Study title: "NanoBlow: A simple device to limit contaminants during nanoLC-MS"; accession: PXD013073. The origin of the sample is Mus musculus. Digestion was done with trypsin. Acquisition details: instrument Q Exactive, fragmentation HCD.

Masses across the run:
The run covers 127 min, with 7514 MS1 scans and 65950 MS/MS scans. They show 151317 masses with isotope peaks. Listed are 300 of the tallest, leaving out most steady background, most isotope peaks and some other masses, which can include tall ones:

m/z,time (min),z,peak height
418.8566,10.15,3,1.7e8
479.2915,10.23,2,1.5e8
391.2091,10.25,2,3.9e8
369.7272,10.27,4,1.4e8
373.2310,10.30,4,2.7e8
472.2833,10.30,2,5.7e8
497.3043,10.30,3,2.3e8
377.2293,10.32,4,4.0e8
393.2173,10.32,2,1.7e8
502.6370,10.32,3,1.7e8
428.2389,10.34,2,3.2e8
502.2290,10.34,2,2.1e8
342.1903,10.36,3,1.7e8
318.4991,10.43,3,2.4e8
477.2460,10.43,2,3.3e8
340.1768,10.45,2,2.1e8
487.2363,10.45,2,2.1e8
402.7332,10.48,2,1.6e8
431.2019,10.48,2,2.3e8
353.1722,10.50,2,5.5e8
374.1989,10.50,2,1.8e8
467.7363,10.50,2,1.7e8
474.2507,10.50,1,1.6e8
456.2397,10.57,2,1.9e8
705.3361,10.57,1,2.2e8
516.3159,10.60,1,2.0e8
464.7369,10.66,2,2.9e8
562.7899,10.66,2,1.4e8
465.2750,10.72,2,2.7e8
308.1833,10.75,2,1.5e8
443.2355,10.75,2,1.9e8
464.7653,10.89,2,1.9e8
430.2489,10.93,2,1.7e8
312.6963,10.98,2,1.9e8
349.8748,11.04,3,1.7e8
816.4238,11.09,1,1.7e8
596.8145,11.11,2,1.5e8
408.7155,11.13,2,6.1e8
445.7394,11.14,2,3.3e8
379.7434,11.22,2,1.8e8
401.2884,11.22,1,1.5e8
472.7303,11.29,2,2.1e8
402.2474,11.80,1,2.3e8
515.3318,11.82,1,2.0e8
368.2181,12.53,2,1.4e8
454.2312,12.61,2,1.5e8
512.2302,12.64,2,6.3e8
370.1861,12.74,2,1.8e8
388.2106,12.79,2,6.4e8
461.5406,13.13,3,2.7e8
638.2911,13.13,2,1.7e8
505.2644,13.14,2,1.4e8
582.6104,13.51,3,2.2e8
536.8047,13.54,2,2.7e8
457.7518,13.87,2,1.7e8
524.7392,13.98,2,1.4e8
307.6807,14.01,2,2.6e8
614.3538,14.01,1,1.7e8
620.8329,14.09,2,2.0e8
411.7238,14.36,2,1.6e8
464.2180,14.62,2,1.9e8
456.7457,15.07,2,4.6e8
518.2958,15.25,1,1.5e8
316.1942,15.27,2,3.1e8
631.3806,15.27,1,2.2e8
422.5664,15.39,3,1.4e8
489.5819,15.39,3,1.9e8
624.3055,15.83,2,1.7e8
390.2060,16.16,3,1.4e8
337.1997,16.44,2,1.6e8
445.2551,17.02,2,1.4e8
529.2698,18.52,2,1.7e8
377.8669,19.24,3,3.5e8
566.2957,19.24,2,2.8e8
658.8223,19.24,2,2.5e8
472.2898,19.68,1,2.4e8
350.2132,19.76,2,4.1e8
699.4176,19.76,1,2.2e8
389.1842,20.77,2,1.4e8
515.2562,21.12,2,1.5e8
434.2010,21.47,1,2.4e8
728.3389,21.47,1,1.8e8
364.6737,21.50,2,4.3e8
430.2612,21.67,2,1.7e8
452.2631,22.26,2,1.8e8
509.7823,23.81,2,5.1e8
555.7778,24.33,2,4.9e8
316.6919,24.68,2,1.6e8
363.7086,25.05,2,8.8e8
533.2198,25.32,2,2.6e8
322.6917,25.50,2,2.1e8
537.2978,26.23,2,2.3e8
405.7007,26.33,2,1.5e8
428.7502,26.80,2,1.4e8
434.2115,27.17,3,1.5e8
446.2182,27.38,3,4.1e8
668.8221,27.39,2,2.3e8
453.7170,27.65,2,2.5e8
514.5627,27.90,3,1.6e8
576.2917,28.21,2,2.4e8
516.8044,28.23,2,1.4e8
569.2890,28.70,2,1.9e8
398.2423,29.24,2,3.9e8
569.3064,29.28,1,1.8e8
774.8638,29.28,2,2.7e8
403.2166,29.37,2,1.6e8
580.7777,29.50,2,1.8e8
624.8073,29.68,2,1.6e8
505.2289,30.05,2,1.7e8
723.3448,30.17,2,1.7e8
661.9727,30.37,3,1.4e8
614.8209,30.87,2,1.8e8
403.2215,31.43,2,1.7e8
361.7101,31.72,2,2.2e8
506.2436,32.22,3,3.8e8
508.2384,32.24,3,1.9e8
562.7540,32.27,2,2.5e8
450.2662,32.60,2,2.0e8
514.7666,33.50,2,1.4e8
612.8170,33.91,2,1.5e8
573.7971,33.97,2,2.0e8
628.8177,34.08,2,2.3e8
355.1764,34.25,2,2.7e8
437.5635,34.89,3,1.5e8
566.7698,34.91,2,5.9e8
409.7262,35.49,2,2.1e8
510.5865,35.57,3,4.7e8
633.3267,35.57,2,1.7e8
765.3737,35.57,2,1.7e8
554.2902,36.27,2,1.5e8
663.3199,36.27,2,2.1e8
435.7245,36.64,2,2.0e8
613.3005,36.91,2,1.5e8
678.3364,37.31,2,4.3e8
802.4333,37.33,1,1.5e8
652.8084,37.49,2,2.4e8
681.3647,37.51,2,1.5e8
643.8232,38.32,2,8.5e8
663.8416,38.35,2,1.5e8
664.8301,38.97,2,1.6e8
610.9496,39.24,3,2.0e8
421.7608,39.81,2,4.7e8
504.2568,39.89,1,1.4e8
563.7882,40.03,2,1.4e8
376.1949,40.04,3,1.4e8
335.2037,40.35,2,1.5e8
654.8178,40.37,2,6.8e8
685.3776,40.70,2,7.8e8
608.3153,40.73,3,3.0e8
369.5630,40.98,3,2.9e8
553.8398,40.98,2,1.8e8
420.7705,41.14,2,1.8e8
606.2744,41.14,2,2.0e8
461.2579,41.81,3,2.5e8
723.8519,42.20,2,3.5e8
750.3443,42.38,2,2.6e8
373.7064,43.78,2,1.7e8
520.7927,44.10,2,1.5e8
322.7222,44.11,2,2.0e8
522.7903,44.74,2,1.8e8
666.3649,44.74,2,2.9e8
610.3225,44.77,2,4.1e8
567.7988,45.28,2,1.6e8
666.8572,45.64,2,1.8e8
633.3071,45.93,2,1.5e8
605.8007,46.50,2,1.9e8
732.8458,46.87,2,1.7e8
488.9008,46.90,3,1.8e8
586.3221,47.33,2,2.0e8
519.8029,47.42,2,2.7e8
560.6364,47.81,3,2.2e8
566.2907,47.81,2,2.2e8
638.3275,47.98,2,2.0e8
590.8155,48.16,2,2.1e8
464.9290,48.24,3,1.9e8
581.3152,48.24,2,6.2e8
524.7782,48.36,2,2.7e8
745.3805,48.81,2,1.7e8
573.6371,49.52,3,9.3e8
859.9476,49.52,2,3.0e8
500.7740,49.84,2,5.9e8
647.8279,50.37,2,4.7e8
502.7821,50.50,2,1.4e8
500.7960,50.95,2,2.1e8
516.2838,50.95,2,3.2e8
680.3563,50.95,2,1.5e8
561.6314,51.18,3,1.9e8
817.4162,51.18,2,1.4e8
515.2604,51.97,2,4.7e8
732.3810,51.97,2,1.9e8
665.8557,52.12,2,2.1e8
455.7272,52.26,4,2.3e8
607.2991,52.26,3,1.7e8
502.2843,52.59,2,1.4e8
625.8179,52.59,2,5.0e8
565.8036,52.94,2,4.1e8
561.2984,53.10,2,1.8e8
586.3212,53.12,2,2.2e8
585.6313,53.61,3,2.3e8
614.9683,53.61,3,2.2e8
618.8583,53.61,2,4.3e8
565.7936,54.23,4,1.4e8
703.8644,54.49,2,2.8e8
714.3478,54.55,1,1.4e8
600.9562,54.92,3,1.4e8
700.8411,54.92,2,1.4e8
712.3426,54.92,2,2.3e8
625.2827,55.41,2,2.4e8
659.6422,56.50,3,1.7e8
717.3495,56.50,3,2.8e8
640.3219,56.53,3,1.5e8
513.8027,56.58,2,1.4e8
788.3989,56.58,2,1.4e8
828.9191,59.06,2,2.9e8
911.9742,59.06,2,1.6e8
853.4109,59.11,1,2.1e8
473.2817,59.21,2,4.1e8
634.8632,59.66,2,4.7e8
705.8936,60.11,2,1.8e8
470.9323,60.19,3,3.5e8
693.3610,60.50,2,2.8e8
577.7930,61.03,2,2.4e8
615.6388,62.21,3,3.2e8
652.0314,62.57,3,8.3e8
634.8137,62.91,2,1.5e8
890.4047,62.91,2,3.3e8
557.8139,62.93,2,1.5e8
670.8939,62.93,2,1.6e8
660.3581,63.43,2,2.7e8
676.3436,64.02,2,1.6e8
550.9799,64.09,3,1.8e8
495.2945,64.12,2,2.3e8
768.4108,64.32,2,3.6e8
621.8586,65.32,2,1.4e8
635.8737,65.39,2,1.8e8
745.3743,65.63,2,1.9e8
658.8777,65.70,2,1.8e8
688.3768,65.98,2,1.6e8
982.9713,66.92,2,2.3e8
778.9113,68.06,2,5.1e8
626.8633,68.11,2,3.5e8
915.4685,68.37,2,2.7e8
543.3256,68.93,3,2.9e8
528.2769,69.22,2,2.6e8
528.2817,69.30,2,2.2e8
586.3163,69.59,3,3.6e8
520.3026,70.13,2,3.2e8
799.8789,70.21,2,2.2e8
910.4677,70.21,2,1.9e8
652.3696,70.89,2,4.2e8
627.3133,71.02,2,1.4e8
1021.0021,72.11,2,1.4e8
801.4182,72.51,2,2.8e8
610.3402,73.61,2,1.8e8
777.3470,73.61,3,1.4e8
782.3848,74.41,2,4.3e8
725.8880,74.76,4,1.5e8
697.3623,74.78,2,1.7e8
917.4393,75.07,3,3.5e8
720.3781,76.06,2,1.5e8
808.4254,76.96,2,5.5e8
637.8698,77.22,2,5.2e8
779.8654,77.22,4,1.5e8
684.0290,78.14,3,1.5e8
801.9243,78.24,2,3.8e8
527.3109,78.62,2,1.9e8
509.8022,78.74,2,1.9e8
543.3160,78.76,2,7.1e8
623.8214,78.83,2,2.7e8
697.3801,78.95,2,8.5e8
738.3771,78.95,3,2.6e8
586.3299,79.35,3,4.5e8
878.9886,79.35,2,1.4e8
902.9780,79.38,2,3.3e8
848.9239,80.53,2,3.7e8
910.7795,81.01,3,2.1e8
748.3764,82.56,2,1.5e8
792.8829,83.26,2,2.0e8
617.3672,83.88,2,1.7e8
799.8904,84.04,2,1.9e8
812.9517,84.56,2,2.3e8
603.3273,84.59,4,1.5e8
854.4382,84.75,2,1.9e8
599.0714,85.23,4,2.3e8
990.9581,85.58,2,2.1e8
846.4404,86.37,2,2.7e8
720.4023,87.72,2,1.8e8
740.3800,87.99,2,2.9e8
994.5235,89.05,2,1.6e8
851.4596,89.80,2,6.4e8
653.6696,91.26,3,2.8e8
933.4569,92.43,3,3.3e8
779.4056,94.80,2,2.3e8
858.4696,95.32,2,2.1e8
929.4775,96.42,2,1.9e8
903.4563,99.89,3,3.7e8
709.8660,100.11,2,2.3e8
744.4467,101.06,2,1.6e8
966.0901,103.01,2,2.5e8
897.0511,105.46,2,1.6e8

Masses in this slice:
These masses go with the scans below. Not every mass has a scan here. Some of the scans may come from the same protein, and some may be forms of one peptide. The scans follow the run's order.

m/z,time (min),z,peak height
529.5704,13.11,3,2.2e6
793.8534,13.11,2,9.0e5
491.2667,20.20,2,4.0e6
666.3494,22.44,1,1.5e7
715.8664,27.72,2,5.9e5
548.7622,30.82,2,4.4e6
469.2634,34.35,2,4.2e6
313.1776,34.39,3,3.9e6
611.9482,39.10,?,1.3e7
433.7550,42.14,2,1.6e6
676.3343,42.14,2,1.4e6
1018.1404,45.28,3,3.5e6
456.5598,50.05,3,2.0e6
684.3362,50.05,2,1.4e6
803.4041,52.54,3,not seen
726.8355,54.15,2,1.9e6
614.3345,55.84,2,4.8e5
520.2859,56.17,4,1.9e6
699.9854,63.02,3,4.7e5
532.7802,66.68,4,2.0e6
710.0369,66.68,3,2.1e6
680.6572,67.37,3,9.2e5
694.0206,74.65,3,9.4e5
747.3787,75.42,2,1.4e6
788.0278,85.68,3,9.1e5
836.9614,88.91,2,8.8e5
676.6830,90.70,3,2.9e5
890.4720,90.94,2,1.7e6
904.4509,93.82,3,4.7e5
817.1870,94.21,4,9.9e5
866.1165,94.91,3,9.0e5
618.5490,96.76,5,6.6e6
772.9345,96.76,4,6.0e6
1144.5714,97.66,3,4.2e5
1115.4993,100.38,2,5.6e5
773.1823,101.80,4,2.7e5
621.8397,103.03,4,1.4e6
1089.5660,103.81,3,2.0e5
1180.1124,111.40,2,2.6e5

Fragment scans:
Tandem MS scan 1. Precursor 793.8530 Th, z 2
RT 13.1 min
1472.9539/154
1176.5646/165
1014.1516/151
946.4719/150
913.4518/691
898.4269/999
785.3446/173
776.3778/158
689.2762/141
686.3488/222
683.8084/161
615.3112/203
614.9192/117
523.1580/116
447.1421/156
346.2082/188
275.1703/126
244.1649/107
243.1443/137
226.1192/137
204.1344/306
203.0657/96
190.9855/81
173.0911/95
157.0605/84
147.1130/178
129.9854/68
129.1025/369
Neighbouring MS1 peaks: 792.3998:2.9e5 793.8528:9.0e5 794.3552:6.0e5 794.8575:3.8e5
Ranking:
1. SDEDNKPDAGPDAAGK (0.99)
From: A-kinase anchor protein 12 (Akap12, Q9WTQ5)
Ions assigned:
mz,ion
147.11,y1 +K
204.13,y2 +G
275.17,y3 +A
346.21,y4 +A
615.31,y7 +GPD
686.35,y8 +A
898.43,y10 +PD
203.07,b2 +SD
447.14,b4 +ED
689.28,b6 +NK
129.10,y1-H2O
683.81,y14-H2O++
785.34,prec-NH3++
226.12,internal AGP
243.14,internal NK

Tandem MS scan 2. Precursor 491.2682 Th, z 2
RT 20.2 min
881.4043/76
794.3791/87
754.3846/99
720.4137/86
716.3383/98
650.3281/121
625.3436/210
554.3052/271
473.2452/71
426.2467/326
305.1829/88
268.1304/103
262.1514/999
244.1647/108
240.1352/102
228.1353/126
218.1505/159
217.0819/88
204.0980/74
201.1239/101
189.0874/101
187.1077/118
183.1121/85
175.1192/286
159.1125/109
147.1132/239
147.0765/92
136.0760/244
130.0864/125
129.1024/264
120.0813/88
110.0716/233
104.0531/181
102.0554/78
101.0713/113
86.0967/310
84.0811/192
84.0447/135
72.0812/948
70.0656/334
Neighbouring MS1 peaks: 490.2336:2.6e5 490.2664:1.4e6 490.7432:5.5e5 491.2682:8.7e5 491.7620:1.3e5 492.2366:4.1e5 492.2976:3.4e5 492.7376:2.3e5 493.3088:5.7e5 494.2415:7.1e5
Ranking:
1. AGVEAGAPPGR (0.90)
From: Proton-coupled zinc antiporter SLC30A1 (Slc30a1, Q60738)
Ions assigned:
mz,ion
175.12,y1 +R
426.25,y4 +PPG
554.31,y6 +GA
625.34,y7 +A
754.38,y8 +E
228.14,b3 +AGV
101.07,a2
70.07,Imm-P
72.08,Imm-V
84.04,Imm-E-H2O
102.06,Imm-E

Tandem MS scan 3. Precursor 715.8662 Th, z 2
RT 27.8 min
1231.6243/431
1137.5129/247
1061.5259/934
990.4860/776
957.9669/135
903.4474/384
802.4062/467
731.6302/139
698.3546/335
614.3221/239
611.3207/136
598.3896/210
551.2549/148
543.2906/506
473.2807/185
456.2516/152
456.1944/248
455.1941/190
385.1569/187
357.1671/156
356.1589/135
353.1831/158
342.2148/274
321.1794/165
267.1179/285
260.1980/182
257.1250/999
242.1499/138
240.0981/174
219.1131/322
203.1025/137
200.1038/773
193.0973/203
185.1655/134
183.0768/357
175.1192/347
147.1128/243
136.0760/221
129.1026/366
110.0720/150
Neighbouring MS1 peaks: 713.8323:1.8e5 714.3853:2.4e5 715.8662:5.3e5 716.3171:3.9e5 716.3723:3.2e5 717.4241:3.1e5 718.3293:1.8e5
Ranking:
1. AQGLASTSTAPSPSR (0.99)
From: AN1-type zinc finger protein 2B (Zfand2b, Q91X58)
Ions assigned:
mz,ion
175.12,y1 +R
543.29,y5
614.32,y6 +A
802.41,y8 +ST
903.45,y9 +T
990.49,y10 +S
1061.53,y11 +A
1231.62,y13 +GL
200.10,b2 +AQ
257.13,b3 +G
183.08,b2-NH3
240.10,b3-NH3
353.18,b4-NH3
611.32,b7-H2O
698.35,b8-H2O
242.15,internal GLA

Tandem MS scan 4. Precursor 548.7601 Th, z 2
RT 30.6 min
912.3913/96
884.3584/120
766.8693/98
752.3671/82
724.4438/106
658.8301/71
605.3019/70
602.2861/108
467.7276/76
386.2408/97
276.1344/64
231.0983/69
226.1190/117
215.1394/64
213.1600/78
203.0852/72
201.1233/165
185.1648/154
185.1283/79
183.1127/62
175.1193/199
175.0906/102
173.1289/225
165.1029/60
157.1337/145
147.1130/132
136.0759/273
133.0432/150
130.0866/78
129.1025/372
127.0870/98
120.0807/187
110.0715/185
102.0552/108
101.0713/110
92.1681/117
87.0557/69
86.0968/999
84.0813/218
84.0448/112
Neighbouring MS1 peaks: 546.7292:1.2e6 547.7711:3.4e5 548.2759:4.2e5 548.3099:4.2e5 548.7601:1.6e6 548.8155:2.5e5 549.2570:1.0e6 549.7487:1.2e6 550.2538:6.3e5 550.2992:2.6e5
Ranking:
1. ALC[Carbamidomethyl]FSSQQR (0.90)
From: Islet cell autoantigen 1 (Ica1, P97411)
Ions assigned:
mz,ion
175.12,y1 +R
605.30,y5
752.37,y6 +F
912.39,y7 +C[Carbamidomethyl]
185.13,b2 +AL
157.13,a2
84.04,Imm-Q-NH3
86.10,Imm-L/I
101.07,Imm-Q
120.08,Imm-F
133.04,Imm-C(cam)

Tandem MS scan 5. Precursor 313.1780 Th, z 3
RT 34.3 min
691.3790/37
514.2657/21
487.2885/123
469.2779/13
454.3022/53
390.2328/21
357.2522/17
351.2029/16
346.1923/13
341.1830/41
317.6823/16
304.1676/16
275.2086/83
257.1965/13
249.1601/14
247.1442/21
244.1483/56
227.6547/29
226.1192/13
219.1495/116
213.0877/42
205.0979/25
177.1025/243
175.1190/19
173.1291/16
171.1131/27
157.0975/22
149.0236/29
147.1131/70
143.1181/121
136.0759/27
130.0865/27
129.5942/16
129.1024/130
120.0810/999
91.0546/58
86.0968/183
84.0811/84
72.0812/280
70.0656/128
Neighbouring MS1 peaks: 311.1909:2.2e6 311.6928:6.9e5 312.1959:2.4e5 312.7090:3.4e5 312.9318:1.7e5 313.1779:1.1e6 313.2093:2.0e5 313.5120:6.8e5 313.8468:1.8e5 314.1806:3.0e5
Ranking:
1. FVGFPDKK (0.99)
From: Hyaluronan and proteoglycan link protein 1 (Hapln1, Q9QUP5)
Ions assigned:
mz,ion
147.11,y1 +K
275.21,y2 +K
390.23,y3 +D
487.29,y4 +P
244.15,y4++
317.68,y5++ +F
691.38,y6 +G
346.19,y6++
247.14,b2 +FV
304.17,b3 +G
129.10,y1-H2O
130.09,y1-NH3
257.20,y2-H2O
129.59,y2-NH3++
469.28,y4-H2O
219.15,a2
157.10,internal VG
177.10,internal GF-CO
205.10,internal GF
213.09,internal PD
341.18,internal PDK
70.07,Imm-P
72.08,Imm-V
84.08,Imm-K-NH3
120.08,Imm-F

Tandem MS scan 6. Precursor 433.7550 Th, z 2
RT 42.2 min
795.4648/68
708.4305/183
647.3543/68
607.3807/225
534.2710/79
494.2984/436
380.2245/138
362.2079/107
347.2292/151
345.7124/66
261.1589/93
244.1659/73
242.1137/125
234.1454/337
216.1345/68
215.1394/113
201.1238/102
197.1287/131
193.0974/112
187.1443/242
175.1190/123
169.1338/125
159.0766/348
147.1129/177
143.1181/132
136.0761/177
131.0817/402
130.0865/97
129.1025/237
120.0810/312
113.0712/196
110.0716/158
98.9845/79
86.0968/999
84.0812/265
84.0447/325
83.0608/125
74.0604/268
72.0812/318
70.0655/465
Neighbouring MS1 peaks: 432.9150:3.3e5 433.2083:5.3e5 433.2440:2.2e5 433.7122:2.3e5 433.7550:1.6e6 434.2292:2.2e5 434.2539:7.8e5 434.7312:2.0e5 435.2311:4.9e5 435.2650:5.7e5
Ranking:
1. ASTIFLSK (0.99)
From: Cyclin-Y (Ccny, Q8BGU5) (or a close relative)
Ions assigned:
mz,ion
147.11,y1 +K
234.15,y2 +S
347.23,y3 +L
494.30,y4 +F
607.38,y5 +I
708.43,y6 +T
795.46,y7 +S
159.08,b2 +AS
129.10,y1-H2O
130.09,y1-NH3
216.13,y2-H2O
345.71,y6-H2O++
242.11,b3-H2O
131.08,a2
187.14,internal TI-CO
197.13,internal TI-H2O
201.12,internal LS
215.14,internal TI
261.16,internal IF
362.21,internal TIF
74.06,Imm-T
84.08,Imm-K-NH3
86.10,Imm-L/I
120.08,Imm-F

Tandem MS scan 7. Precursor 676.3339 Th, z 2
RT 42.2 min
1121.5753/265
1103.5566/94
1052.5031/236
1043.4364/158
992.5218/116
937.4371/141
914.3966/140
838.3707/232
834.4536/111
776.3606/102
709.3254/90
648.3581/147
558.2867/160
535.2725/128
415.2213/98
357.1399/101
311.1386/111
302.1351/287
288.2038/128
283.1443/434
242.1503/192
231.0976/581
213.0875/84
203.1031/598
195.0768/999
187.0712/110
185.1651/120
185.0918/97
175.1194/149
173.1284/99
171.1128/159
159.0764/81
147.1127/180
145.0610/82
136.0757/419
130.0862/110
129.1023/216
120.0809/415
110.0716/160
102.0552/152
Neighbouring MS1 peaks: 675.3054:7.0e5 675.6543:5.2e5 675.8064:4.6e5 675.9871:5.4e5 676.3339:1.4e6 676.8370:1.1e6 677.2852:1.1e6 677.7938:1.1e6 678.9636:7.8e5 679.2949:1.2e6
Ranking:
1. TEEGTSVLSSVDK (0.99)
From: Islet cell autoantigen 1 (Ica1, P97411)
Ions assigned:
mz,ion
147.11,y1 +K
535.27,y5
648.36,y6 +L
834.45,y8 +SV
992.52,y10 +GT
1121.58,y11 +E
231.10,b2 +TE
129.10,y1-H2O
130.09,y1-NH3
1103.56,y11-H2O
213.09,b2-H2O
203.10,a2
302.14,internal SVD
102.06,Imm-E

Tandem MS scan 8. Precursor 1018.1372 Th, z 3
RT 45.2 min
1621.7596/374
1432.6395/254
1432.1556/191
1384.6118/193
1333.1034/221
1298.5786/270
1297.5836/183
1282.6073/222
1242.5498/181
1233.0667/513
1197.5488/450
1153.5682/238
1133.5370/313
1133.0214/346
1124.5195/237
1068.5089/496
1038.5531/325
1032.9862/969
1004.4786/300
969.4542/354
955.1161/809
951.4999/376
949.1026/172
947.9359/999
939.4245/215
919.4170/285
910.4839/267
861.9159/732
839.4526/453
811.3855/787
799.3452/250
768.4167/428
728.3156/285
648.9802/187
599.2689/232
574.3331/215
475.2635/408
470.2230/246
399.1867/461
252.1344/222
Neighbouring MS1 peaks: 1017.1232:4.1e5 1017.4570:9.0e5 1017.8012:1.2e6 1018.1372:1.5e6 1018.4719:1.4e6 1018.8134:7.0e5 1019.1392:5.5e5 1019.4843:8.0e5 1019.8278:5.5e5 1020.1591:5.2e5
Ranking:
1. ERM[Oxidation]EKLEGYWGEAQSLC[Carbamidomethyl]QAVDEHLR isolated at M+2 (0.30)
2. KPEDSEEGELQTADHRPESFTTPEGHK isolated at M+1 (0.20)
From: Neurabin-2 (Ppp1r9b, Q6R891), if the peptide is right
Ions assigned for the first candidate:
mz,ion
839.45,y7
1124.52,y19++
1133.02,b19-H2O++

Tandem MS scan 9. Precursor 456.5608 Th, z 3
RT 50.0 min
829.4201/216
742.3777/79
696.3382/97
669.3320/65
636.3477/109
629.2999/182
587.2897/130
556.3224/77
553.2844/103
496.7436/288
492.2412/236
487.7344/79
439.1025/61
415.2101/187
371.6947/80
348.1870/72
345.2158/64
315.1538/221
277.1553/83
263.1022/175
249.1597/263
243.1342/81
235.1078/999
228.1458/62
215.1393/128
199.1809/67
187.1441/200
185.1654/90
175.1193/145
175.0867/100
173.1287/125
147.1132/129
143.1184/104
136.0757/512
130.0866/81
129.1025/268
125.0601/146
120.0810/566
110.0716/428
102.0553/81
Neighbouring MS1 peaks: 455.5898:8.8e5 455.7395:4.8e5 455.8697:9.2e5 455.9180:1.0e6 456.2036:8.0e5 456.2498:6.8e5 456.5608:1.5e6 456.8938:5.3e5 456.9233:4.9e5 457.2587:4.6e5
Ranking:
1. DFIYSLHSTER (0.99)
From: Transmembrane protein 65 (Tmem65, Q4VAE3)
Ions assigned:
mz,ion
175.12,y1 +R
492.24,y4 +STE
629.30,y5 +H
315.15,y5++
742.38,y6 +L
371.69,y6++
829.42,y7 +S
415.21,y7++
496.74,y8++ +Y
553.28,y9++ +I
263.10,b2 +DF
487.73,y8-H2O++
235.11,a2
249.16,internal IY-CO
277.16,internal IY
102.06,Imm-E
110.07,Imm-H
120.08,Imm-F
136.08,Imm-Y

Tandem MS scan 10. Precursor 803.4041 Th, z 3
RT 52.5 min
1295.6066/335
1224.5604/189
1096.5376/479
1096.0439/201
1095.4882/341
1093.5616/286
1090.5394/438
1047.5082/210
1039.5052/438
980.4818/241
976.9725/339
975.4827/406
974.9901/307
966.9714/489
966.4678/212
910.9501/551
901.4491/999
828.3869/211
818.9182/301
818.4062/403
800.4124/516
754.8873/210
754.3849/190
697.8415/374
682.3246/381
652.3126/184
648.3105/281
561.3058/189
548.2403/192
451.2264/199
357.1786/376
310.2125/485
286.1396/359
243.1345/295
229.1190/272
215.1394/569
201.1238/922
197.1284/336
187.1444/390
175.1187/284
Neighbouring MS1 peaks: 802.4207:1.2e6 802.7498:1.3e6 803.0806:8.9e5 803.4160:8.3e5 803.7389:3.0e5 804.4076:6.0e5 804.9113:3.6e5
Ranking:
1. DLGAVAQVHAEN[Deamidated]GDIVEEEQKR (0.50)
2. DLGAVAQ[Deamidated]VHAENGDIVEEEQKR (0.15)
From: Dihydropyrimidinase-related protein 4 (Dpysl4, O35098), if the peptide is right
Ions assigned for the first candidate:
mz,ion
175.12,y1 +R
818.41,y6
976.97,y17++
1090.54,y20++ +GAV
229.12,b2 +DL
286.14,b3 +G
357.18,b4 +A
201.12,a2

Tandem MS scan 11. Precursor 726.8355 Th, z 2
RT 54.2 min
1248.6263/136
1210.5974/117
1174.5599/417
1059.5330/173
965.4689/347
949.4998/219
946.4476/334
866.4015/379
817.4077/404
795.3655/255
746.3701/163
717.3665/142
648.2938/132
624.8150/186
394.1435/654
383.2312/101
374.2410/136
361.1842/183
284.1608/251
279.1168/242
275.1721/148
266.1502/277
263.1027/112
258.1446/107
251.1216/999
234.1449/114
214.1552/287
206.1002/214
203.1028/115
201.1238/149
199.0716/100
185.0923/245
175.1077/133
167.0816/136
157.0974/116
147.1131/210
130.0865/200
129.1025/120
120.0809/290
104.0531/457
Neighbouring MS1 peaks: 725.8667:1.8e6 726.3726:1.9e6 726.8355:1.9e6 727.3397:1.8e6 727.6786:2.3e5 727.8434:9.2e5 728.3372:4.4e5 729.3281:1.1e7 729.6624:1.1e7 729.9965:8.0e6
Ranking:
1. MFDLEANEEVQK (0.99)
From: A-type potassium channel modulatory protein DPP6 (Dpp6, Q9Z218)
Ions assigned:
mz,ion
147.11,y1 +K
275.17,y2 +Q
374.24,y3 +V
746.37,y6 +NEE
817.41,y7 +A
946.45,y8 +E
1059.53,y9 +L
1174.56,y10 +D
279.12,b2 +MF
394.14,b3 +D
129.10,y1-H2O
130.09,y1-NH3
258.14,y2-NH3
251.12,a2
263.10,internal FD
104.05,Imm-M
120.08,Imm-F
Another precursor seems to contribute: TTPSVVAFTADGER (2+), giving b2 203.10, y3 361.18, y6 648.29, y7 795.37, y8 866.40, y9 965.47, y12 1248.63

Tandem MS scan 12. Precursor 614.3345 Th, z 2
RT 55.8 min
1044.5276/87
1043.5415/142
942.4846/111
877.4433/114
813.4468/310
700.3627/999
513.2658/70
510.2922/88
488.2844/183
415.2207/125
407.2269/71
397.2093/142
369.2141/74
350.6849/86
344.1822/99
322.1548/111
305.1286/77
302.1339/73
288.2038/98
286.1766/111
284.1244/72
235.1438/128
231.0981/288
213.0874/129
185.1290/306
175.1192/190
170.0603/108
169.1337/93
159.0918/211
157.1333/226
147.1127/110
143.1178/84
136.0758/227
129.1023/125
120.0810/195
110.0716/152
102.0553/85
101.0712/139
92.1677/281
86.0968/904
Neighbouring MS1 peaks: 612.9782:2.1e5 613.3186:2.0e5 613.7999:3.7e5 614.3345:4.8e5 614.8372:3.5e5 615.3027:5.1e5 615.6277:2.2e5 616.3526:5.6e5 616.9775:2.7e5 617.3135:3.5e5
Ranking:
1. LATELPDAELR (0.99)
From: Cullin-5 (Cul5, Q9D5V5)
Ions assigned:
mz,ion
175.12,y1 +R
288.20,y2 +L
488.28,y4 +AE
700.36,y6 +PD
350.68,y6++
813.45,y7 +L
407.23,y7++
942.48,y8 +E
1043.54,y9 +T
185.13,b2 +LA
286.18,b3 +T
415.22,b4 +E
513.27,y9-H2O++
397.21,b4-H2O
510.29,b5-H2O
157.13,a2
213.09,internal PD
231.10,internal TE
284.12,internal PDA
302.13,internal ATE
344.18,internal TEL
86.10,Imm-L/I
102.06,Imm-E

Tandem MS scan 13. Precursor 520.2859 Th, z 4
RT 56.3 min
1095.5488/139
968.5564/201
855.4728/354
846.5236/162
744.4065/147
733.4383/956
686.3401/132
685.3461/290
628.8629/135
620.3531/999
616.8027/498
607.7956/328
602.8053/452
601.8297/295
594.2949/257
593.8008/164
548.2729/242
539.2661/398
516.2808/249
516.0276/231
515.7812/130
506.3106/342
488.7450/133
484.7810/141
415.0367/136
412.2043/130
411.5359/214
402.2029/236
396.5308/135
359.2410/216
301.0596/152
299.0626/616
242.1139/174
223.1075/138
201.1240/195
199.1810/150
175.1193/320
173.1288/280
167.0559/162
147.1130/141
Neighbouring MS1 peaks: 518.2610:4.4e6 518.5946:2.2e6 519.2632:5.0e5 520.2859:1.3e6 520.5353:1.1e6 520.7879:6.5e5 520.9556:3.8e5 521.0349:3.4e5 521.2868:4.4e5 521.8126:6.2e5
Ranking:
1. RPVMSNHTATHILNFALR (0.99)
From: Alanine--tRNA ligase, cytoplasmic (Aars1, Q8BGQ7)
Ions assigned:
mz,ion
175.12,y1 +R
359.24,y3 +AL
506.31,y4 +F
620.35,y5 +N
733.44,y6 +L
846.52,y7 +I
628.86,y11++
685.35,b6
1095.55,b10
548.27,b10++
616.80,b11++ +H
411.54,b11+++
488.75,b9-H2O++
539.27,b10-H2O++
607.80,b11-H2O++
515.78,prec-H2O++++
516.03,prec-NH3++++
516.28,prec-NH3++++ isotope

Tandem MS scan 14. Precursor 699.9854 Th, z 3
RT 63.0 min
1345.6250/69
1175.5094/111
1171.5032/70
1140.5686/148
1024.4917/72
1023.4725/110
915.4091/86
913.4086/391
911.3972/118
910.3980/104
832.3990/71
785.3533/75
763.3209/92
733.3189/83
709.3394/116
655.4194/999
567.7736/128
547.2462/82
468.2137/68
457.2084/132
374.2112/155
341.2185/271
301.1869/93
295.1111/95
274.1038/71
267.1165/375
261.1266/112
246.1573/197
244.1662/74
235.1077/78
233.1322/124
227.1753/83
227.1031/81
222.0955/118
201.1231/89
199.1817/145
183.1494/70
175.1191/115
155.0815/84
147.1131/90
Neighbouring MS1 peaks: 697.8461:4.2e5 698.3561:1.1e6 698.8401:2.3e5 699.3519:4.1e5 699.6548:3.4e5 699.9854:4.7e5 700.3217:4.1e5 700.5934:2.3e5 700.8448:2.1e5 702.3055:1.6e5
Ranking:
1. MYSADLAAVDFQHASEDAR isolated at M+1 (0.90)
From: Leukocyte elastase inhibitor B (Serpinb1b, Q8VHP7)
Ions assigned:
mz,ion
175.12,y1 +R
246.16,y2 +A
785.35,y7
913.41,y8 +Q
457.21,y8++
1175.51,y10 +DF
1345.63,y12 +AV
295.11,b2 +MY
267.12,a2
274.10,internal SAD

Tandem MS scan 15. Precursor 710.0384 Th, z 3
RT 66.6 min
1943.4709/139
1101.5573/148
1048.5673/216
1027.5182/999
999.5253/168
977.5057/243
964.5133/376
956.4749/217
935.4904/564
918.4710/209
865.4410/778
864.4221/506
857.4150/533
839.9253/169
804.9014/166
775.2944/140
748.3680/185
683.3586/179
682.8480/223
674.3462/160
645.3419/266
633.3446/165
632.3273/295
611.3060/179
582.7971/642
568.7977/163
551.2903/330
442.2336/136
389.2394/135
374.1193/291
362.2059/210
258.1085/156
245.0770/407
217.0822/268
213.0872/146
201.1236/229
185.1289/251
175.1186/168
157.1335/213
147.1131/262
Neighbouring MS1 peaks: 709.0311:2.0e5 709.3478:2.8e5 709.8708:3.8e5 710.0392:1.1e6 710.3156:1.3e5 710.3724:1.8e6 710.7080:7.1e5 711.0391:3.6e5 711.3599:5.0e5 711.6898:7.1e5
Ranking:
1. RDYPLPDVAHVTMLSASQK (0.99)
From: Cytochrome c oxidase subunit 4 isoform 1, mitochondrial (Cox4i1, P19783)
Ions assigned:
mz,ion
147.11,y1 +K
362.21,y3 +SQ
633.34,y6 +LSA
865.44,y8 +TM
964.51,y9 +V
1101.56,y10 +H
551.29,y10++
645.34,b5
857.42,b7 +PD
956.47,b8 +V
1027.52,b9 +A
582.80,b10++ +H
632.33,b11++ +V
682.85,b12++ +T
748.37,b13++ +M
804.90,b14++ +L
977.51,y18-H2O++
674.35,b12-NH3++
839.93,b15-NH3++
918.47,b17-H2O++
999.53,a9
201.12,internal VT
213.09,internal PD

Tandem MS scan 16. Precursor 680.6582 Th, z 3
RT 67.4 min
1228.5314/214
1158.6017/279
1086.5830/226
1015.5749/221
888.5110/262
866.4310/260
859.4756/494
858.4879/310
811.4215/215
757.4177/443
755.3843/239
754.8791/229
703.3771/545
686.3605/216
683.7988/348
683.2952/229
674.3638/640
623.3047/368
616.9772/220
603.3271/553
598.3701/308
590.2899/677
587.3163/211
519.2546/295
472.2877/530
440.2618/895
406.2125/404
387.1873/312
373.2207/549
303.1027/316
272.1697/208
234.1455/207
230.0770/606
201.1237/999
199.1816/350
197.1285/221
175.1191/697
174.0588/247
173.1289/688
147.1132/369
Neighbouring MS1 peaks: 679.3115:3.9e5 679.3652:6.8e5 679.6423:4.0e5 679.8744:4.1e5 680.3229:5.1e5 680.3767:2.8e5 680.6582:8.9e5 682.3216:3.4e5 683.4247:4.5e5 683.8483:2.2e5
Ranking: unassigned
A peptide near this m/z would explain some peaks: SLADLTAVDVPTR (2+), giving y1 175.12, b2 201.12, y3 373.22, b4 387.19, y4 472.29, y5 587.32, y7 757.42, y10 1086.58

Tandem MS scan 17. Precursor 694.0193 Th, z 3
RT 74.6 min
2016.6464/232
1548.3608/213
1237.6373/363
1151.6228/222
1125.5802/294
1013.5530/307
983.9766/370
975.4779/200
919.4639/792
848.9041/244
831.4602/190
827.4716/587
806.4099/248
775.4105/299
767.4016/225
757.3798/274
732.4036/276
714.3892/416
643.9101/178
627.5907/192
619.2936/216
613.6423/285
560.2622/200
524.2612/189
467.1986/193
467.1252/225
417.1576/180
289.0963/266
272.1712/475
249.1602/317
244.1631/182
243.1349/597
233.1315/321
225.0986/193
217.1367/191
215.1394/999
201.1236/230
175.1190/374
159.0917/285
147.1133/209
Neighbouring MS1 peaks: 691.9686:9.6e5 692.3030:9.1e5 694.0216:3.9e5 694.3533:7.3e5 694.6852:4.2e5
Ranking:
1. LEC[Carbamidomethyl]QQALSHWLSNQIPR (0.99)
From: Rho GTPase-activating protein 23 (Arhgap23, Q69ZH9)
Ions assigned:
mz,ion
175.12,y1 +R
272.17,y2 +P
714.39,y6
827.47,y7 +L
1013.55,y8 +W
1237.64,y10 +SH
775.41,y13++ +QAL
919.46,y15++ +C[Carbamidomethyl]Q
983.98,y16++ +E
243.13,b2 +LE
975.48,y16-NH3++
215.14,a2
201.12,internal LS
225.10,internal SH
289.10,internal C[Carbamidomethyl]Q
417.16,internal C[Carbamidomethyl]QQ
524.26,internal LSHW
159.09,Imm-W

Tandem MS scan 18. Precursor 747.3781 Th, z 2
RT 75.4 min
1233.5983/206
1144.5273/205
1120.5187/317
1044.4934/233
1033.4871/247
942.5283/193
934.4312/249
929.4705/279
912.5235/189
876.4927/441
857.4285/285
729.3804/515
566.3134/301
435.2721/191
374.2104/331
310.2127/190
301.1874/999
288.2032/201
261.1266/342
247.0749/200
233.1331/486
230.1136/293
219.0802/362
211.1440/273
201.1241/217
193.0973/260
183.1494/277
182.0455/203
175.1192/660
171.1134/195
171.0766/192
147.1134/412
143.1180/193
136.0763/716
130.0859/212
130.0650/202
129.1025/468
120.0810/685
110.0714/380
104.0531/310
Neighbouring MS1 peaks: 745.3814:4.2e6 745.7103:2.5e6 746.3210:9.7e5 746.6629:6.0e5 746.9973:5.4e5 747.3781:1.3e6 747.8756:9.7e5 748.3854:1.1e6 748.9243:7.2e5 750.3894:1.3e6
Ranking:
1. M[Oxidation]LLSVMEGELEAR (0.90)
From: Cortactin-binding protein 2 (Cttnbp2, B9EJA2)
Ions assigned:
mz,ion
175.12,y1 +R
934.43,y8
1033.49,y9 +V
1120.52,y10 +S
1233.60,y11 +L
261.13,b2 +M[Oxidation]L
374.21,b3 +L
310.21,b3-CH4SO
233.13,a2
104.05,Imm-M

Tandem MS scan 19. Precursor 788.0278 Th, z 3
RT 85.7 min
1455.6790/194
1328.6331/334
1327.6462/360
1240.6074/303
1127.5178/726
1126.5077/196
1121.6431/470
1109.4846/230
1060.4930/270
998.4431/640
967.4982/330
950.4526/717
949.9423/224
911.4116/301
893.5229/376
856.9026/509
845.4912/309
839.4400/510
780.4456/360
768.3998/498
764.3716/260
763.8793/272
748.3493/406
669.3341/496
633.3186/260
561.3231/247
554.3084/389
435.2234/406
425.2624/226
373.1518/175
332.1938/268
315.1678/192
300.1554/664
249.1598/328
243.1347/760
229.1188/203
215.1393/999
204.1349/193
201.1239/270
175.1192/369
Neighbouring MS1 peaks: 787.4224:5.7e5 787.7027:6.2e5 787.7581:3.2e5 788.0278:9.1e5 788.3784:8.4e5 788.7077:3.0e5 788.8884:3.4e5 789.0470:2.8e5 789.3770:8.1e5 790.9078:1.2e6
Ranking:
1. LEGYWGEAQSLC[Carbamidomethyl]QAVDEHLR isolated at M+1 (0.80)
From: Neurabin-2 (Ppp1r9b, Q6R891), if the peptide is right
Ions assigned:
mz,ion
175.12,y1 +R
425.26,y3 +HL
554.31,y4 +E
669.33,y5 +D
768.40,y6 +V
839.44,y7 +A
967.50,y8 +Q
1127.52,y9 +C[Carbamidomethyl]
1240.61,y10 +L
1327.65,y11 +S
1455.68,y12 +Q
763.88,y13++ +A
856.90,y15++ +GE
949.94,y16++ +W
243.13,b2 +LE
300.16,b3 +G
215.14,a2
201.12,internal SL
373.15,internal WGE

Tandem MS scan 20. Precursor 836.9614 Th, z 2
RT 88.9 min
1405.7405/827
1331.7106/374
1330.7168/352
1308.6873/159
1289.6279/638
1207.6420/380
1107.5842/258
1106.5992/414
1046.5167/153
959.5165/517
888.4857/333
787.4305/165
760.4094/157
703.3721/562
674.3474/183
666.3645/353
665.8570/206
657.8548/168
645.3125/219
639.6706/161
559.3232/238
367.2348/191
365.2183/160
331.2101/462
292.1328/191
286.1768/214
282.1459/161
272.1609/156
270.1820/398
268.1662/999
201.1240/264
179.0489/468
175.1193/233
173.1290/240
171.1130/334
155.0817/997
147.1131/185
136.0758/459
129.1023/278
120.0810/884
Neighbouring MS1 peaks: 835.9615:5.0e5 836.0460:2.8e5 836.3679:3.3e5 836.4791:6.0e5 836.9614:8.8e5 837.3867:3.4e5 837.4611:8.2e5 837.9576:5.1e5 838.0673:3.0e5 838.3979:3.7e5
Ranking:
1. PGLPTTFATLDIDGVR (0.99)
From: Gephyrin (Gphn, Q8BUV3)
Ions assigned:
mz,ion
175.12,y1 +R
331.21,y3 +GV
559.32,y5 +ID
674.35,y6 +D
787.43,y7 +L
888.49,y8 +T
959.52,y9 +A
1106.60,y10 +F
1207.64,y11 +T
1308.69,y12 +T
1405.74,y13 +P
703.37,y13++
155.08,b2 +PG
268.17,b3 +L
365.22,b4 +P
171.11,internal GL
286.18,internal ATL
120.08,Imm-F

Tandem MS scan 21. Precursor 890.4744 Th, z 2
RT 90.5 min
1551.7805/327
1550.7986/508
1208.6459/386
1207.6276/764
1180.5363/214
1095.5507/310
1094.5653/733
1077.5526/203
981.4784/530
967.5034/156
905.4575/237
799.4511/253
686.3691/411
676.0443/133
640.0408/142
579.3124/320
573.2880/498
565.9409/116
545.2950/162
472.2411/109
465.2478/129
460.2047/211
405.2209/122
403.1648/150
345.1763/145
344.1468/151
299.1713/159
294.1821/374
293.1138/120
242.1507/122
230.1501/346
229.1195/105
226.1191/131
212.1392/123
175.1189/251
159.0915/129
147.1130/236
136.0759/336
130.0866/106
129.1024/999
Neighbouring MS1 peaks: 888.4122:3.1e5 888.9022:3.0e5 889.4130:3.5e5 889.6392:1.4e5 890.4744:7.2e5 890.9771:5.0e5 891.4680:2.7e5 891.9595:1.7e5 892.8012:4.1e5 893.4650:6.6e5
Ranking:
1. TKDDIIIC[Carbamidomethyl]EIGEVFK (0.99)
From: Sorting and assembly machinery component 50 homolog (Samm50, Q8BGH2)
Ions assigned:
mz,ion
147.11,y1 +K
294.18,y2 +F
579.31,y5 +GEV
981.48,y8 +C[Carbamidomethyl]EI
1094.57,y9 +I
1207.63,y10 +I
1550.80,y13 +DDI
230.15,b2 +TK
345.18,b3 +D
460.20,b4 +D
573.29,b5 +I
686.37,b6 +I
799.45,b7 +I
129.10,y1-H2O
130.09,y1-NH3
212.14,b2-H2O
545.30,a5
229.12,internal DI
344.15,internal DDI
403.16,internal IC[Carbamidomethyl]E
472.24,internal KDDI

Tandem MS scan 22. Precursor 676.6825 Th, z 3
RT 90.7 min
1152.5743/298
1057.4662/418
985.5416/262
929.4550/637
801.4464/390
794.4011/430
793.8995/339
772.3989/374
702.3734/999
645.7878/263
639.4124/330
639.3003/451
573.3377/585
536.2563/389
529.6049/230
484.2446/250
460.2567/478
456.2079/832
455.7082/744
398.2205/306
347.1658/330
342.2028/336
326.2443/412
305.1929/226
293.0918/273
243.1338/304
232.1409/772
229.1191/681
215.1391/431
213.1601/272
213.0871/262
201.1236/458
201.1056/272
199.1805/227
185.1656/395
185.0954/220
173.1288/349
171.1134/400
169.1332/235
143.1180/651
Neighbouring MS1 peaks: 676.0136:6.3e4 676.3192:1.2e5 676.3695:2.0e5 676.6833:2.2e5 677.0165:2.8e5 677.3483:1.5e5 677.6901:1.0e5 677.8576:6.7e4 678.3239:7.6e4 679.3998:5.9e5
Ranking:
1. GLPPSHTQFDFVELLDGR (0.90)
From: Teneurin-4 (Tenm4, Q3UHK6)
Ions assigned:
mz,ion
232.14,y2 +GR
347.17,y3 +D
460.26,y4 +L
573.34,y5 +L
702.37,y6 +E
801.45,y7 +V
929.46,y16++
171.11,b2 +GL
143.12,a2
342.20,internal VEL

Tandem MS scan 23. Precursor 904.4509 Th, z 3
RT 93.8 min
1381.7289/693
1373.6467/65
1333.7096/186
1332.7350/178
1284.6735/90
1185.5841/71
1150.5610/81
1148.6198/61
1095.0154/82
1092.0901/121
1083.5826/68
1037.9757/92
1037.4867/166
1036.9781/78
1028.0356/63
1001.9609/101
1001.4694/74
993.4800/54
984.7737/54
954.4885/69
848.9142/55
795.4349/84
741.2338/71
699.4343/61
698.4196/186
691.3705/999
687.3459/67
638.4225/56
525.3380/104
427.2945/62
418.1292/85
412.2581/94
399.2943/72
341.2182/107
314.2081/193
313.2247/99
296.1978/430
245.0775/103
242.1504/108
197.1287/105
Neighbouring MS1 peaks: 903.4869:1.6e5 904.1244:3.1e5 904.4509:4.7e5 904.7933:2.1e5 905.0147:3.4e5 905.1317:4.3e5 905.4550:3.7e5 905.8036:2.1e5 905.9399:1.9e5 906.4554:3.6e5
Ranking:
1. ALGVALLAC[Carbamidomethyl]FC[Carbamidomethyl]SDPELASHPQVLNK isolated at M+1 (0.75)
From: Neurochondrin (Ncdn, Q9Z0E0), if the peptide is right
Ions assigned:
mz,ion
698.42,y6
1332.74,y12
1001.47,y17++
1036.98,y18++ +A
1185.58,y21++ +ALL
242.15,b3 +ALG
341.22,b4 +V
412.26,b5 +A
525.34,b6 +L
638.42,b7 +L
313.22,a4
1037.49,y18++ isotope

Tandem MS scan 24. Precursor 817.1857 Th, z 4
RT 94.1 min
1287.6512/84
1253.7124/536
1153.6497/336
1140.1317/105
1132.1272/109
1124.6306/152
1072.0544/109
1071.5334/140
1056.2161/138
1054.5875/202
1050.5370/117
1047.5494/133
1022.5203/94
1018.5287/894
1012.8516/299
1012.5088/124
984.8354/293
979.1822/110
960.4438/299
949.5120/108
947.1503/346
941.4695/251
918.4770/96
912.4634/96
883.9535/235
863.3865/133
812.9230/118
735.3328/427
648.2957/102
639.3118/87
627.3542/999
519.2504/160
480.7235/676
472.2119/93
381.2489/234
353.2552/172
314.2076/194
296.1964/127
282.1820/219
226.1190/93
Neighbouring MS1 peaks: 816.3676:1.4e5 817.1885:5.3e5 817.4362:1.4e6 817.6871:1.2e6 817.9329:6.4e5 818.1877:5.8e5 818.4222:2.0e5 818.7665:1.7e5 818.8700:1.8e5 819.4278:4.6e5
Ranking:
1. VLTLSERPLDFLDLERPLPTPQSEEQSR (0.99)
From: a variant or close relative of Mitochondrial fission factor (Mff, Q6PCP5)
Ions assigned:
mz,ion
519.25,y4
648.30,y5 +E
735.33,y6 +S
863.39,y7 +Q
960.44,y8 +P
480.72,y8++
883.95,y15++
941.47,y16++ +D
1071.53,y18++ +FL
947.15,y24+++
984.84,y25+++ +L
1018.53,y26+++ +T
1056.22,y27+++ +L
314.21,b3 +VLT
1124.63,b10
949.51,b16++
1054.59,b18++ +PL
1153.65,b20++ +PT
472.21,y8-NH3++
296.20,b3-H2O
1253.71,b11-H2O
627.35,b11-H2O++
812.92,prec-NH3++++
226.12,internal PQ

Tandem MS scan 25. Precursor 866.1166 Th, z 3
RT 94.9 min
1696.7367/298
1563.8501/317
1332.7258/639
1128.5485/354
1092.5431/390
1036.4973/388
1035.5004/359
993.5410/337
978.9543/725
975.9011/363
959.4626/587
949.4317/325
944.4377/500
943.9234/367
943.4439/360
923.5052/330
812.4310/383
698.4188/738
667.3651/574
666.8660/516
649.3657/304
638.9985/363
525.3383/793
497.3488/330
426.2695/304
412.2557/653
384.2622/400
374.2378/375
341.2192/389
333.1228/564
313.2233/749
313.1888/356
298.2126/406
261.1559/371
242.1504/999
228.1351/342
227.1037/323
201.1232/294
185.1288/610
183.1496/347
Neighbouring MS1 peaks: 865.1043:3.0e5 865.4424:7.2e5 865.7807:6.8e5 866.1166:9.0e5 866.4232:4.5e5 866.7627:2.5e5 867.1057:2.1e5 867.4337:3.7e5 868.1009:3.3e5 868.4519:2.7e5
Ranking:
1. ALGVALLACFCSDPELASHPQVLNK (0.90)
From: Neurochondrin (Ncdn, Q9Z0E0)
Ions assigned:
mz,ion
261.16,y2 +NK
374.24,y3 +L
698.42,y6 +PQV
993.54,y9 +ASH
1332.73,y12 +PEL
666.87,y12++
944.44,y17++
1036.50,y19++ +LA
1128.55,y21++ +AL
185.13,b2 +AL
242.15,b3 +G
341.22,b4 +V
412.26,b5 +A
525.34,b6 +L
313.22,a4
384.26,a5
227.10,internal PE
228.14,internal QV
298.21,internal ALL
667.37,y12++ isotope

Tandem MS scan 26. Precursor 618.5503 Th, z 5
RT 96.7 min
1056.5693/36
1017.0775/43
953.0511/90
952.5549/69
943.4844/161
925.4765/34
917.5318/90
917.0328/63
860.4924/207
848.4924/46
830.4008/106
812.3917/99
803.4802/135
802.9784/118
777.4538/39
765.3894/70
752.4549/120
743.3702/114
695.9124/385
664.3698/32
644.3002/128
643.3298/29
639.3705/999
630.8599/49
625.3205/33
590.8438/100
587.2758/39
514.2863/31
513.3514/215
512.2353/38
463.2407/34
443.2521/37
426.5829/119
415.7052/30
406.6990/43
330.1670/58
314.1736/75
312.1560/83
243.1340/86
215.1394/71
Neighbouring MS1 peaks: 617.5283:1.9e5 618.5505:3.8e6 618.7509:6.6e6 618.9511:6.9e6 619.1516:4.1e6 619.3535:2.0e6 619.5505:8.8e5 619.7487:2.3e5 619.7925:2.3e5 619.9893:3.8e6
Ranking:
1. KEGNASGVSLLEALDTILPPTRPTDKPLR (0.99)
From: Elongation factor 1-alpha 2 (Eef1a2, P62631)
Ions assigned:
mz,ion
513.35,y4
590.84,y10++
639.37,y11++ +P
426.58,y11+++
695.91,y12++ +L
752.45,y13++ +I
802.98,y14++ +T
860.49,y15++ +D
917.03,y16++ +L
952.55,y17++ +A
1017.08,y18++ +E
587.28,b6
644.30,b7 +G
743.37,b8 +V
830.40,b9 +S
415.71,b9++
943.48,b10 +L
1056.57,b11 +L
630.86,y11-NH3++
812.39,b9-H2O
406.70,b9-H2O++
925.48,b10-H2O
463.24,b10-H2O++
215.14,internal TI
243.13,internal LE
312.16,internal LDT-H2O
314.17,internal LEA
330.17,internal LDT
443.25,internal SLLE
803.48,y14++ isotope
917.53,y16++ isotope
953.05,y17++ isotope

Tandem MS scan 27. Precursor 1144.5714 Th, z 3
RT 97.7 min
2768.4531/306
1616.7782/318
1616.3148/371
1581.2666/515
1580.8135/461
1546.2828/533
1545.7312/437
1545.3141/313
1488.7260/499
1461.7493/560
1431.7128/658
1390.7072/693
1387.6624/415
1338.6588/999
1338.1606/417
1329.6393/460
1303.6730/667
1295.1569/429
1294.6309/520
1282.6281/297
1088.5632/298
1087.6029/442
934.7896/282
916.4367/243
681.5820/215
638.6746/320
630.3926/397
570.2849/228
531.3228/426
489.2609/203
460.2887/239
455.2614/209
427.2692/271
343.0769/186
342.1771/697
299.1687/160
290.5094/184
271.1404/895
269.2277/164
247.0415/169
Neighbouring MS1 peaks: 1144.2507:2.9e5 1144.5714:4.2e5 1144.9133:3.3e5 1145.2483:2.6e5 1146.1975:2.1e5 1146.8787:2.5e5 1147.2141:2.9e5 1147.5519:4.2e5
Ranking:
1. AQAALDSVSGLEQGHTQYLASSEDASALVAALTR isolated at M+1 (0.70)
2. AQAALDSVSGLEQGHTQ[Deamidated]YLASSEDASALVAALTR (0.10)
3. AQAALDSVSGLEQ[Deamidated]GHTQYLASSEDASALVAALTR (0.10)
From: Huntingtin-interacting protein 1-related protein (Hip1r, Q9JKY5)
Ions assigned for the first candidate:
mz,ion
460.29,y4
531.32,y5 +A
630.39,y6 +V
1087.60,y11
1303.67,y13 +SE
1390.71,y14 +S
1461.75,y15 +A
1294.63,y25++
1338.16,y26++ +S
1488.73,y29++ +DSV
1580.81,y31++ +AL
1616.31,y32++ +A
271.14,b3 +AQA
342.18,b4 +A
455.26,b5 +L
570.28,b6 +D
1329.64,y26-NH3++
1338.66,y26++ isotope

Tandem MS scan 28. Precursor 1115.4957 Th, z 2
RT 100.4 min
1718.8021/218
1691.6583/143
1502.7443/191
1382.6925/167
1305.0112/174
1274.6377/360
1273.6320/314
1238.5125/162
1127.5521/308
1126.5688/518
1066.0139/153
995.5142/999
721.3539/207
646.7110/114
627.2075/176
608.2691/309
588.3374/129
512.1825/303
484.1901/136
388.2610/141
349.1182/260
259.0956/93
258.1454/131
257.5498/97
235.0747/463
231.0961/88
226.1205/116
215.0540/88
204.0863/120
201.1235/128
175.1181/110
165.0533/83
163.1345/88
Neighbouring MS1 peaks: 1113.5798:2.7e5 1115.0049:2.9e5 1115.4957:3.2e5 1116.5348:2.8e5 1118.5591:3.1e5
Ranking:
1. M[Oxidation]SNYDTDLFMPYFEAIQK isolated at M+1 (0.35)
From: Alanine--tRNA ligase, cytoplasmic (Aars1, Q8BGQ7), if the peptide is right
Ions assigned:
mz,ion
388.26,y3 +IQK
588.34,y5 +EA
995.51,y8 +PYF
1126.57,y9 +M
1273.63,y10 +F
235.07,b2 +M[Oxidation]S
349.12,b3 +N
512.18,b4 +Y
627.21,b5 +D
258.15,y2-NH3
484.19,a4
608.27,internal PYFEA
721.35,internal PYFEAI
1274.64,y10 isotope

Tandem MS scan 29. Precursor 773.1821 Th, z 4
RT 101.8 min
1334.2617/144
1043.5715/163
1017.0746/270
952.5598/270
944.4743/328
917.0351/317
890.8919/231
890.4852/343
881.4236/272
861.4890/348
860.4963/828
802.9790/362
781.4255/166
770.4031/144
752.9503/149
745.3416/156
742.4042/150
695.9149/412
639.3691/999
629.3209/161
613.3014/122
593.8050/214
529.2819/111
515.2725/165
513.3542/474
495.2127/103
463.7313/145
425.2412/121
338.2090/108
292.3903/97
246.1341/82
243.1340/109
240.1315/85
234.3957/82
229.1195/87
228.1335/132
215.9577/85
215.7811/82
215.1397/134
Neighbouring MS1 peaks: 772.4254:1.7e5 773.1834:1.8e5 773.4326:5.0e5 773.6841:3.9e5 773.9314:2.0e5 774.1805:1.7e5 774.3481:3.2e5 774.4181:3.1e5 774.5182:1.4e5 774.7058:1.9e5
Against scan 26, the neutral mass is about 0.98 Da heavier. The peaks in common include scan 26's y4, y11++, y12++, y14++, y15++, y16++, y17++ and y18++. Moved by the same mass: that scan's b10 to 944.47.
Ranking:
1. KEGN[Deamidated]ASGVSLLEALDTILPPTRPTDKPLR (0.75)
From: Elongation factor 1-alpha 2 (Eef1a2, P62631), if the peptide is right
Ions assigned:
mz,ion
513.35,y4
639.37,y11++
695.91,y12++ +L
802.98,y14++ +TI
860.50,y15++ +D
917.04,y16++ +L
952.56,y17++ +A
1017.07,y18++ +E
944.47,b10
529.28,b11++ +L
593.81,b12++ +E
629.32,b13++ +A
240.13,b2-H2O
463.73,b10-H2O++
215.14,internal TI
229.12,internal LD
243.13,internal LE

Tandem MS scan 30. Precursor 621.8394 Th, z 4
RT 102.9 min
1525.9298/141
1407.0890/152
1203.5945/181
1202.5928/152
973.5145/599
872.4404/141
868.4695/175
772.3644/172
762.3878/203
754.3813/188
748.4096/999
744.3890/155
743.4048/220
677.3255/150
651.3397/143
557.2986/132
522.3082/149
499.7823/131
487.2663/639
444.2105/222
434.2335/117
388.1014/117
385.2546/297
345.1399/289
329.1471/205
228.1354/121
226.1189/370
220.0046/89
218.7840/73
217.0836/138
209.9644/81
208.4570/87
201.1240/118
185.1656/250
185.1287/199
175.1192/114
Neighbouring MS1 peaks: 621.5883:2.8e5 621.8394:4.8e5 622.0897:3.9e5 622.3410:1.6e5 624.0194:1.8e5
Ranking: no confident match

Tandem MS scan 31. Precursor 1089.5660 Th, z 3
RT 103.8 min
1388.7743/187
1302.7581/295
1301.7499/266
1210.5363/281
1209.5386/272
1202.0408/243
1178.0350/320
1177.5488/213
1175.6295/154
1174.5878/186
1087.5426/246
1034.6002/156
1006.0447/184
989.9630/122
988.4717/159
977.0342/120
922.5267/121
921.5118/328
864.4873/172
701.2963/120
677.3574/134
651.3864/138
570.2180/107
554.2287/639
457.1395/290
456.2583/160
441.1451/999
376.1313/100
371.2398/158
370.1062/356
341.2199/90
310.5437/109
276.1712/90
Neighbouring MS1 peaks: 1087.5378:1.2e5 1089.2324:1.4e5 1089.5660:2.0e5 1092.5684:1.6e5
Ranking:
1. GC[Carbamidomethyl]GTPEAEGPLSVGPPPC[Carbamidomethyl]LSPGLLGPLPTPSPR isolated at M+2 (0.90)
From: calcium/calmodulin-dependent protein kinase (Camk2b, Q5SVJ0)
Ions assigned:
mz,ion
456.26,y4
864.49,y8
921.51,y9 +G
1034.60,y10 +L
1301.75,y13 +PGL
651.39,y13++
1388.77,y14 +S
977.03,y19++
376.13,b4
341.22,internal GLLG
1302.76,y13 isotope

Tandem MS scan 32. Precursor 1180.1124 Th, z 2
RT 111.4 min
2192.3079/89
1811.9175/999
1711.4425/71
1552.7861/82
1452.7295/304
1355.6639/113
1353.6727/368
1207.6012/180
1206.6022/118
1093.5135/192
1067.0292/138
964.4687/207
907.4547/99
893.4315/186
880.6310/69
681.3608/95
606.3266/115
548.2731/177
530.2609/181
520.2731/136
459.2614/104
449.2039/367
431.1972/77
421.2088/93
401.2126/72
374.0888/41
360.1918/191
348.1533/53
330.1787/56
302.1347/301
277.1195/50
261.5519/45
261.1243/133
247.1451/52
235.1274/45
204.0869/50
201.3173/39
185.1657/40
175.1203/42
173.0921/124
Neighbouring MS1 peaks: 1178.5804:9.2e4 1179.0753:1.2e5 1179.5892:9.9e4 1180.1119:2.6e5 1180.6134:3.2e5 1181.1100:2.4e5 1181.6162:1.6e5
Ranking:
1. TAEFVPYVVFIEAPDYETLR (0.99)
From: MAGUK p55 subfamily member 2 (Mpp2, Q9WV34)
Ions assigned:
mz,ion
175.12,y1 +R
681.36,y5
893.43,y7 +PD
964.47,y8 +A
1093.51,y9 +E
1206.60,y10 +I
1353.67,y11 +F
1452.73,y12 +V
1811.92,y15 +PYV
173.09,b2 +TA
302.13,b3 +E
449.20,b4 +F
548.27,b5 +V
907.45,b8 +PYV
431.20,b4-H2O
530.26,b5-H2O
421.21,a4
520.27,a5
247.15,internal FV
261.12,internal PY
277.12,internal EF
348.15,internal AEF
360.19,internal VPY
459.26,internal VPYV
606.33,internal PYVVF

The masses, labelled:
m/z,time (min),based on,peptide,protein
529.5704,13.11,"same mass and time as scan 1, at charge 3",SDEDNKPDAGPDAAGK,Akap12
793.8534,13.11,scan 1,SDEDNKPDAGPDAAGK,Akap12
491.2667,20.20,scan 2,AGVEAGAPPGR,Slc30a1
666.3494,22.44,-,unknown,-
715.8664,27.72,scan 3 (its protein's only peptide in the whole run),AQGLASTSTAPSPSR,Zfand2b (rests on one peptide)
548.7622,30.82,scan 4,ALC[Carbamidomethyl]FSSQQR,Ica1
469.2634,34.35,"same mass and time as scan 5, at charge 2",FVGFPDKK,Hapln1
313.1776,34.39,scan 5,FVGFPDKK,Hapln1
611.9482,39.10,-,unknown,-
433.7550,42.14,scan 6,ASTIFLSK,Ccny (or a close relative)
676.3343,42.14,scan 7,TEEGTSVLSSVDK,Ica1
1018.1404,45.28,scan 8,ERM[Oxidation]EKLEGYWGEAQSLC[Carbamidomethyl]QAVDEHLR isolated at M+2 (only a guess),"Ppp1r9b, if the peptide is right"
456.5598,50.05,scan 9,DFIYSLHSTER,Tmem65
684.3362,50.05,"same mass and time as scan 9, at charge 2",DFIYSLHSTER,Tmem65
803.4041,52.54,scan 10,DLGAVAQVHAEN[Deamidated]GDIVEEEQKR (only a guess),"Dpysl4, if the peptide is right"
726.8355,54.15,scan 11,MFDLEANEEVQK,Dpp6
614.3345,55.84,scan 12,LATELPDAELR,Cul5
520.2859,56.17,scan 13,RPVMSNHTATHILNFALR,Aars1
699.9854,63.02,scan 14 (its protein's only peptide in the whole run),MYSADLAAVDFQHASEDAR isolated at M+1,Serpinb1b (rests on one peptide)
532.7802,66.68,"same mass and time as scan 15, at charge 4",RDYPLPDVAHVTMLSASQK,Cox4i1
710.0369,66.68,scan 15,RDYPLPDVAHVTMLSASQK,Cox4i1
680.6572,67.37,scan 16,unknown,-
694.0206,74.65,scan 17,LEC[Carbamidomethyl]QQALSHWLSNQIPR,Arhgap23
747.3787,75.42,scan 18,M[Oxidation]LLSVMEGELEAR,Cttnbp2
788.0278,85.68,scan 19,LEGYWGEAQSLC[Carbamidomethyl]QAVDEHLR isolated at M+1 (uncertain),"Ppp1r9b, if the peptide is right"
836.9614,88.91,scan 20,PGLPTTFATLDIDGVR,Gphn
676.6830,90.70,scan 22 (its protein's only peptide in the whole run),GLPPSHTQFDFVELLDGR,Tenm4 (rests on one peptide)
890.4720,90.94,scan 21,TKDDIIIC[Carbamidomethyl]EIGEVFK,Samm50
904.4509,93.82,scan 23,ALGVALLAC[Carbamidomethyl]FC[Carbamidomethyl]SDPELASHPQVLNK isolated at M+1 (uncertain),"Ncdn, if the peptide is right"
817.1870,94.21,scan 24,VLTLSERPLDFLDLERPLPTPQSEEQSR,a variant or close relative of Mff
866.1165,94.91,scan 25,ALGVALLACFCSDPELASHPQVLNK,Ncdn
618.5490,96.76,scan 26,KEGNASGVSLLEALDTILPPTRPTDKPLR,Eef1a2
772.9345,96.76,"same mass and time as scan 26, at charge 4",KEGNASGVSLLEALDTILPPTRPTDKPLR,Eef1a2
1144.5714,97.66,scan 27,AQAALDSVSGLEQGHTQYLASSEDASALVAALTR isolated at M+1 (modification uncertain),Hip1r
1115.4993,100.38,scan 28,M[Oxidation]SNYDTDLFMPYFEAIQK isolated at M+1 (only a guess),"Aars1, if the peptide is right"
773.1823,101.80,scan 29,KEGN[Deamidated]ASGVSLLEALDTILPPTRPTDKPLR (uncertain),"Eef1a2, if the peptide is right"
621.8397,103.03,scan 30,unknown,-
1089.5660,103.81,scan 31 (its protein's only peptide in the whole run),GC[Carbamidomethyl]GTPEAEGPLSVGPPPC[Carbamidomethyl]LSPGLLGPLPTPSPR isolated at M+2,Camk2b (rests on one peptide)
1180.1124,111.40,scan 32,TAEFVPYVVFIEAPDYETLR,Mpp2

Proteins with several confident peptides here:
- Scans 4 and 7: 2 peptides of Islet cell autoantigen 1 (Ica1, P97411). These scans cover residues 118-126 and 315-327 of its 478 residues.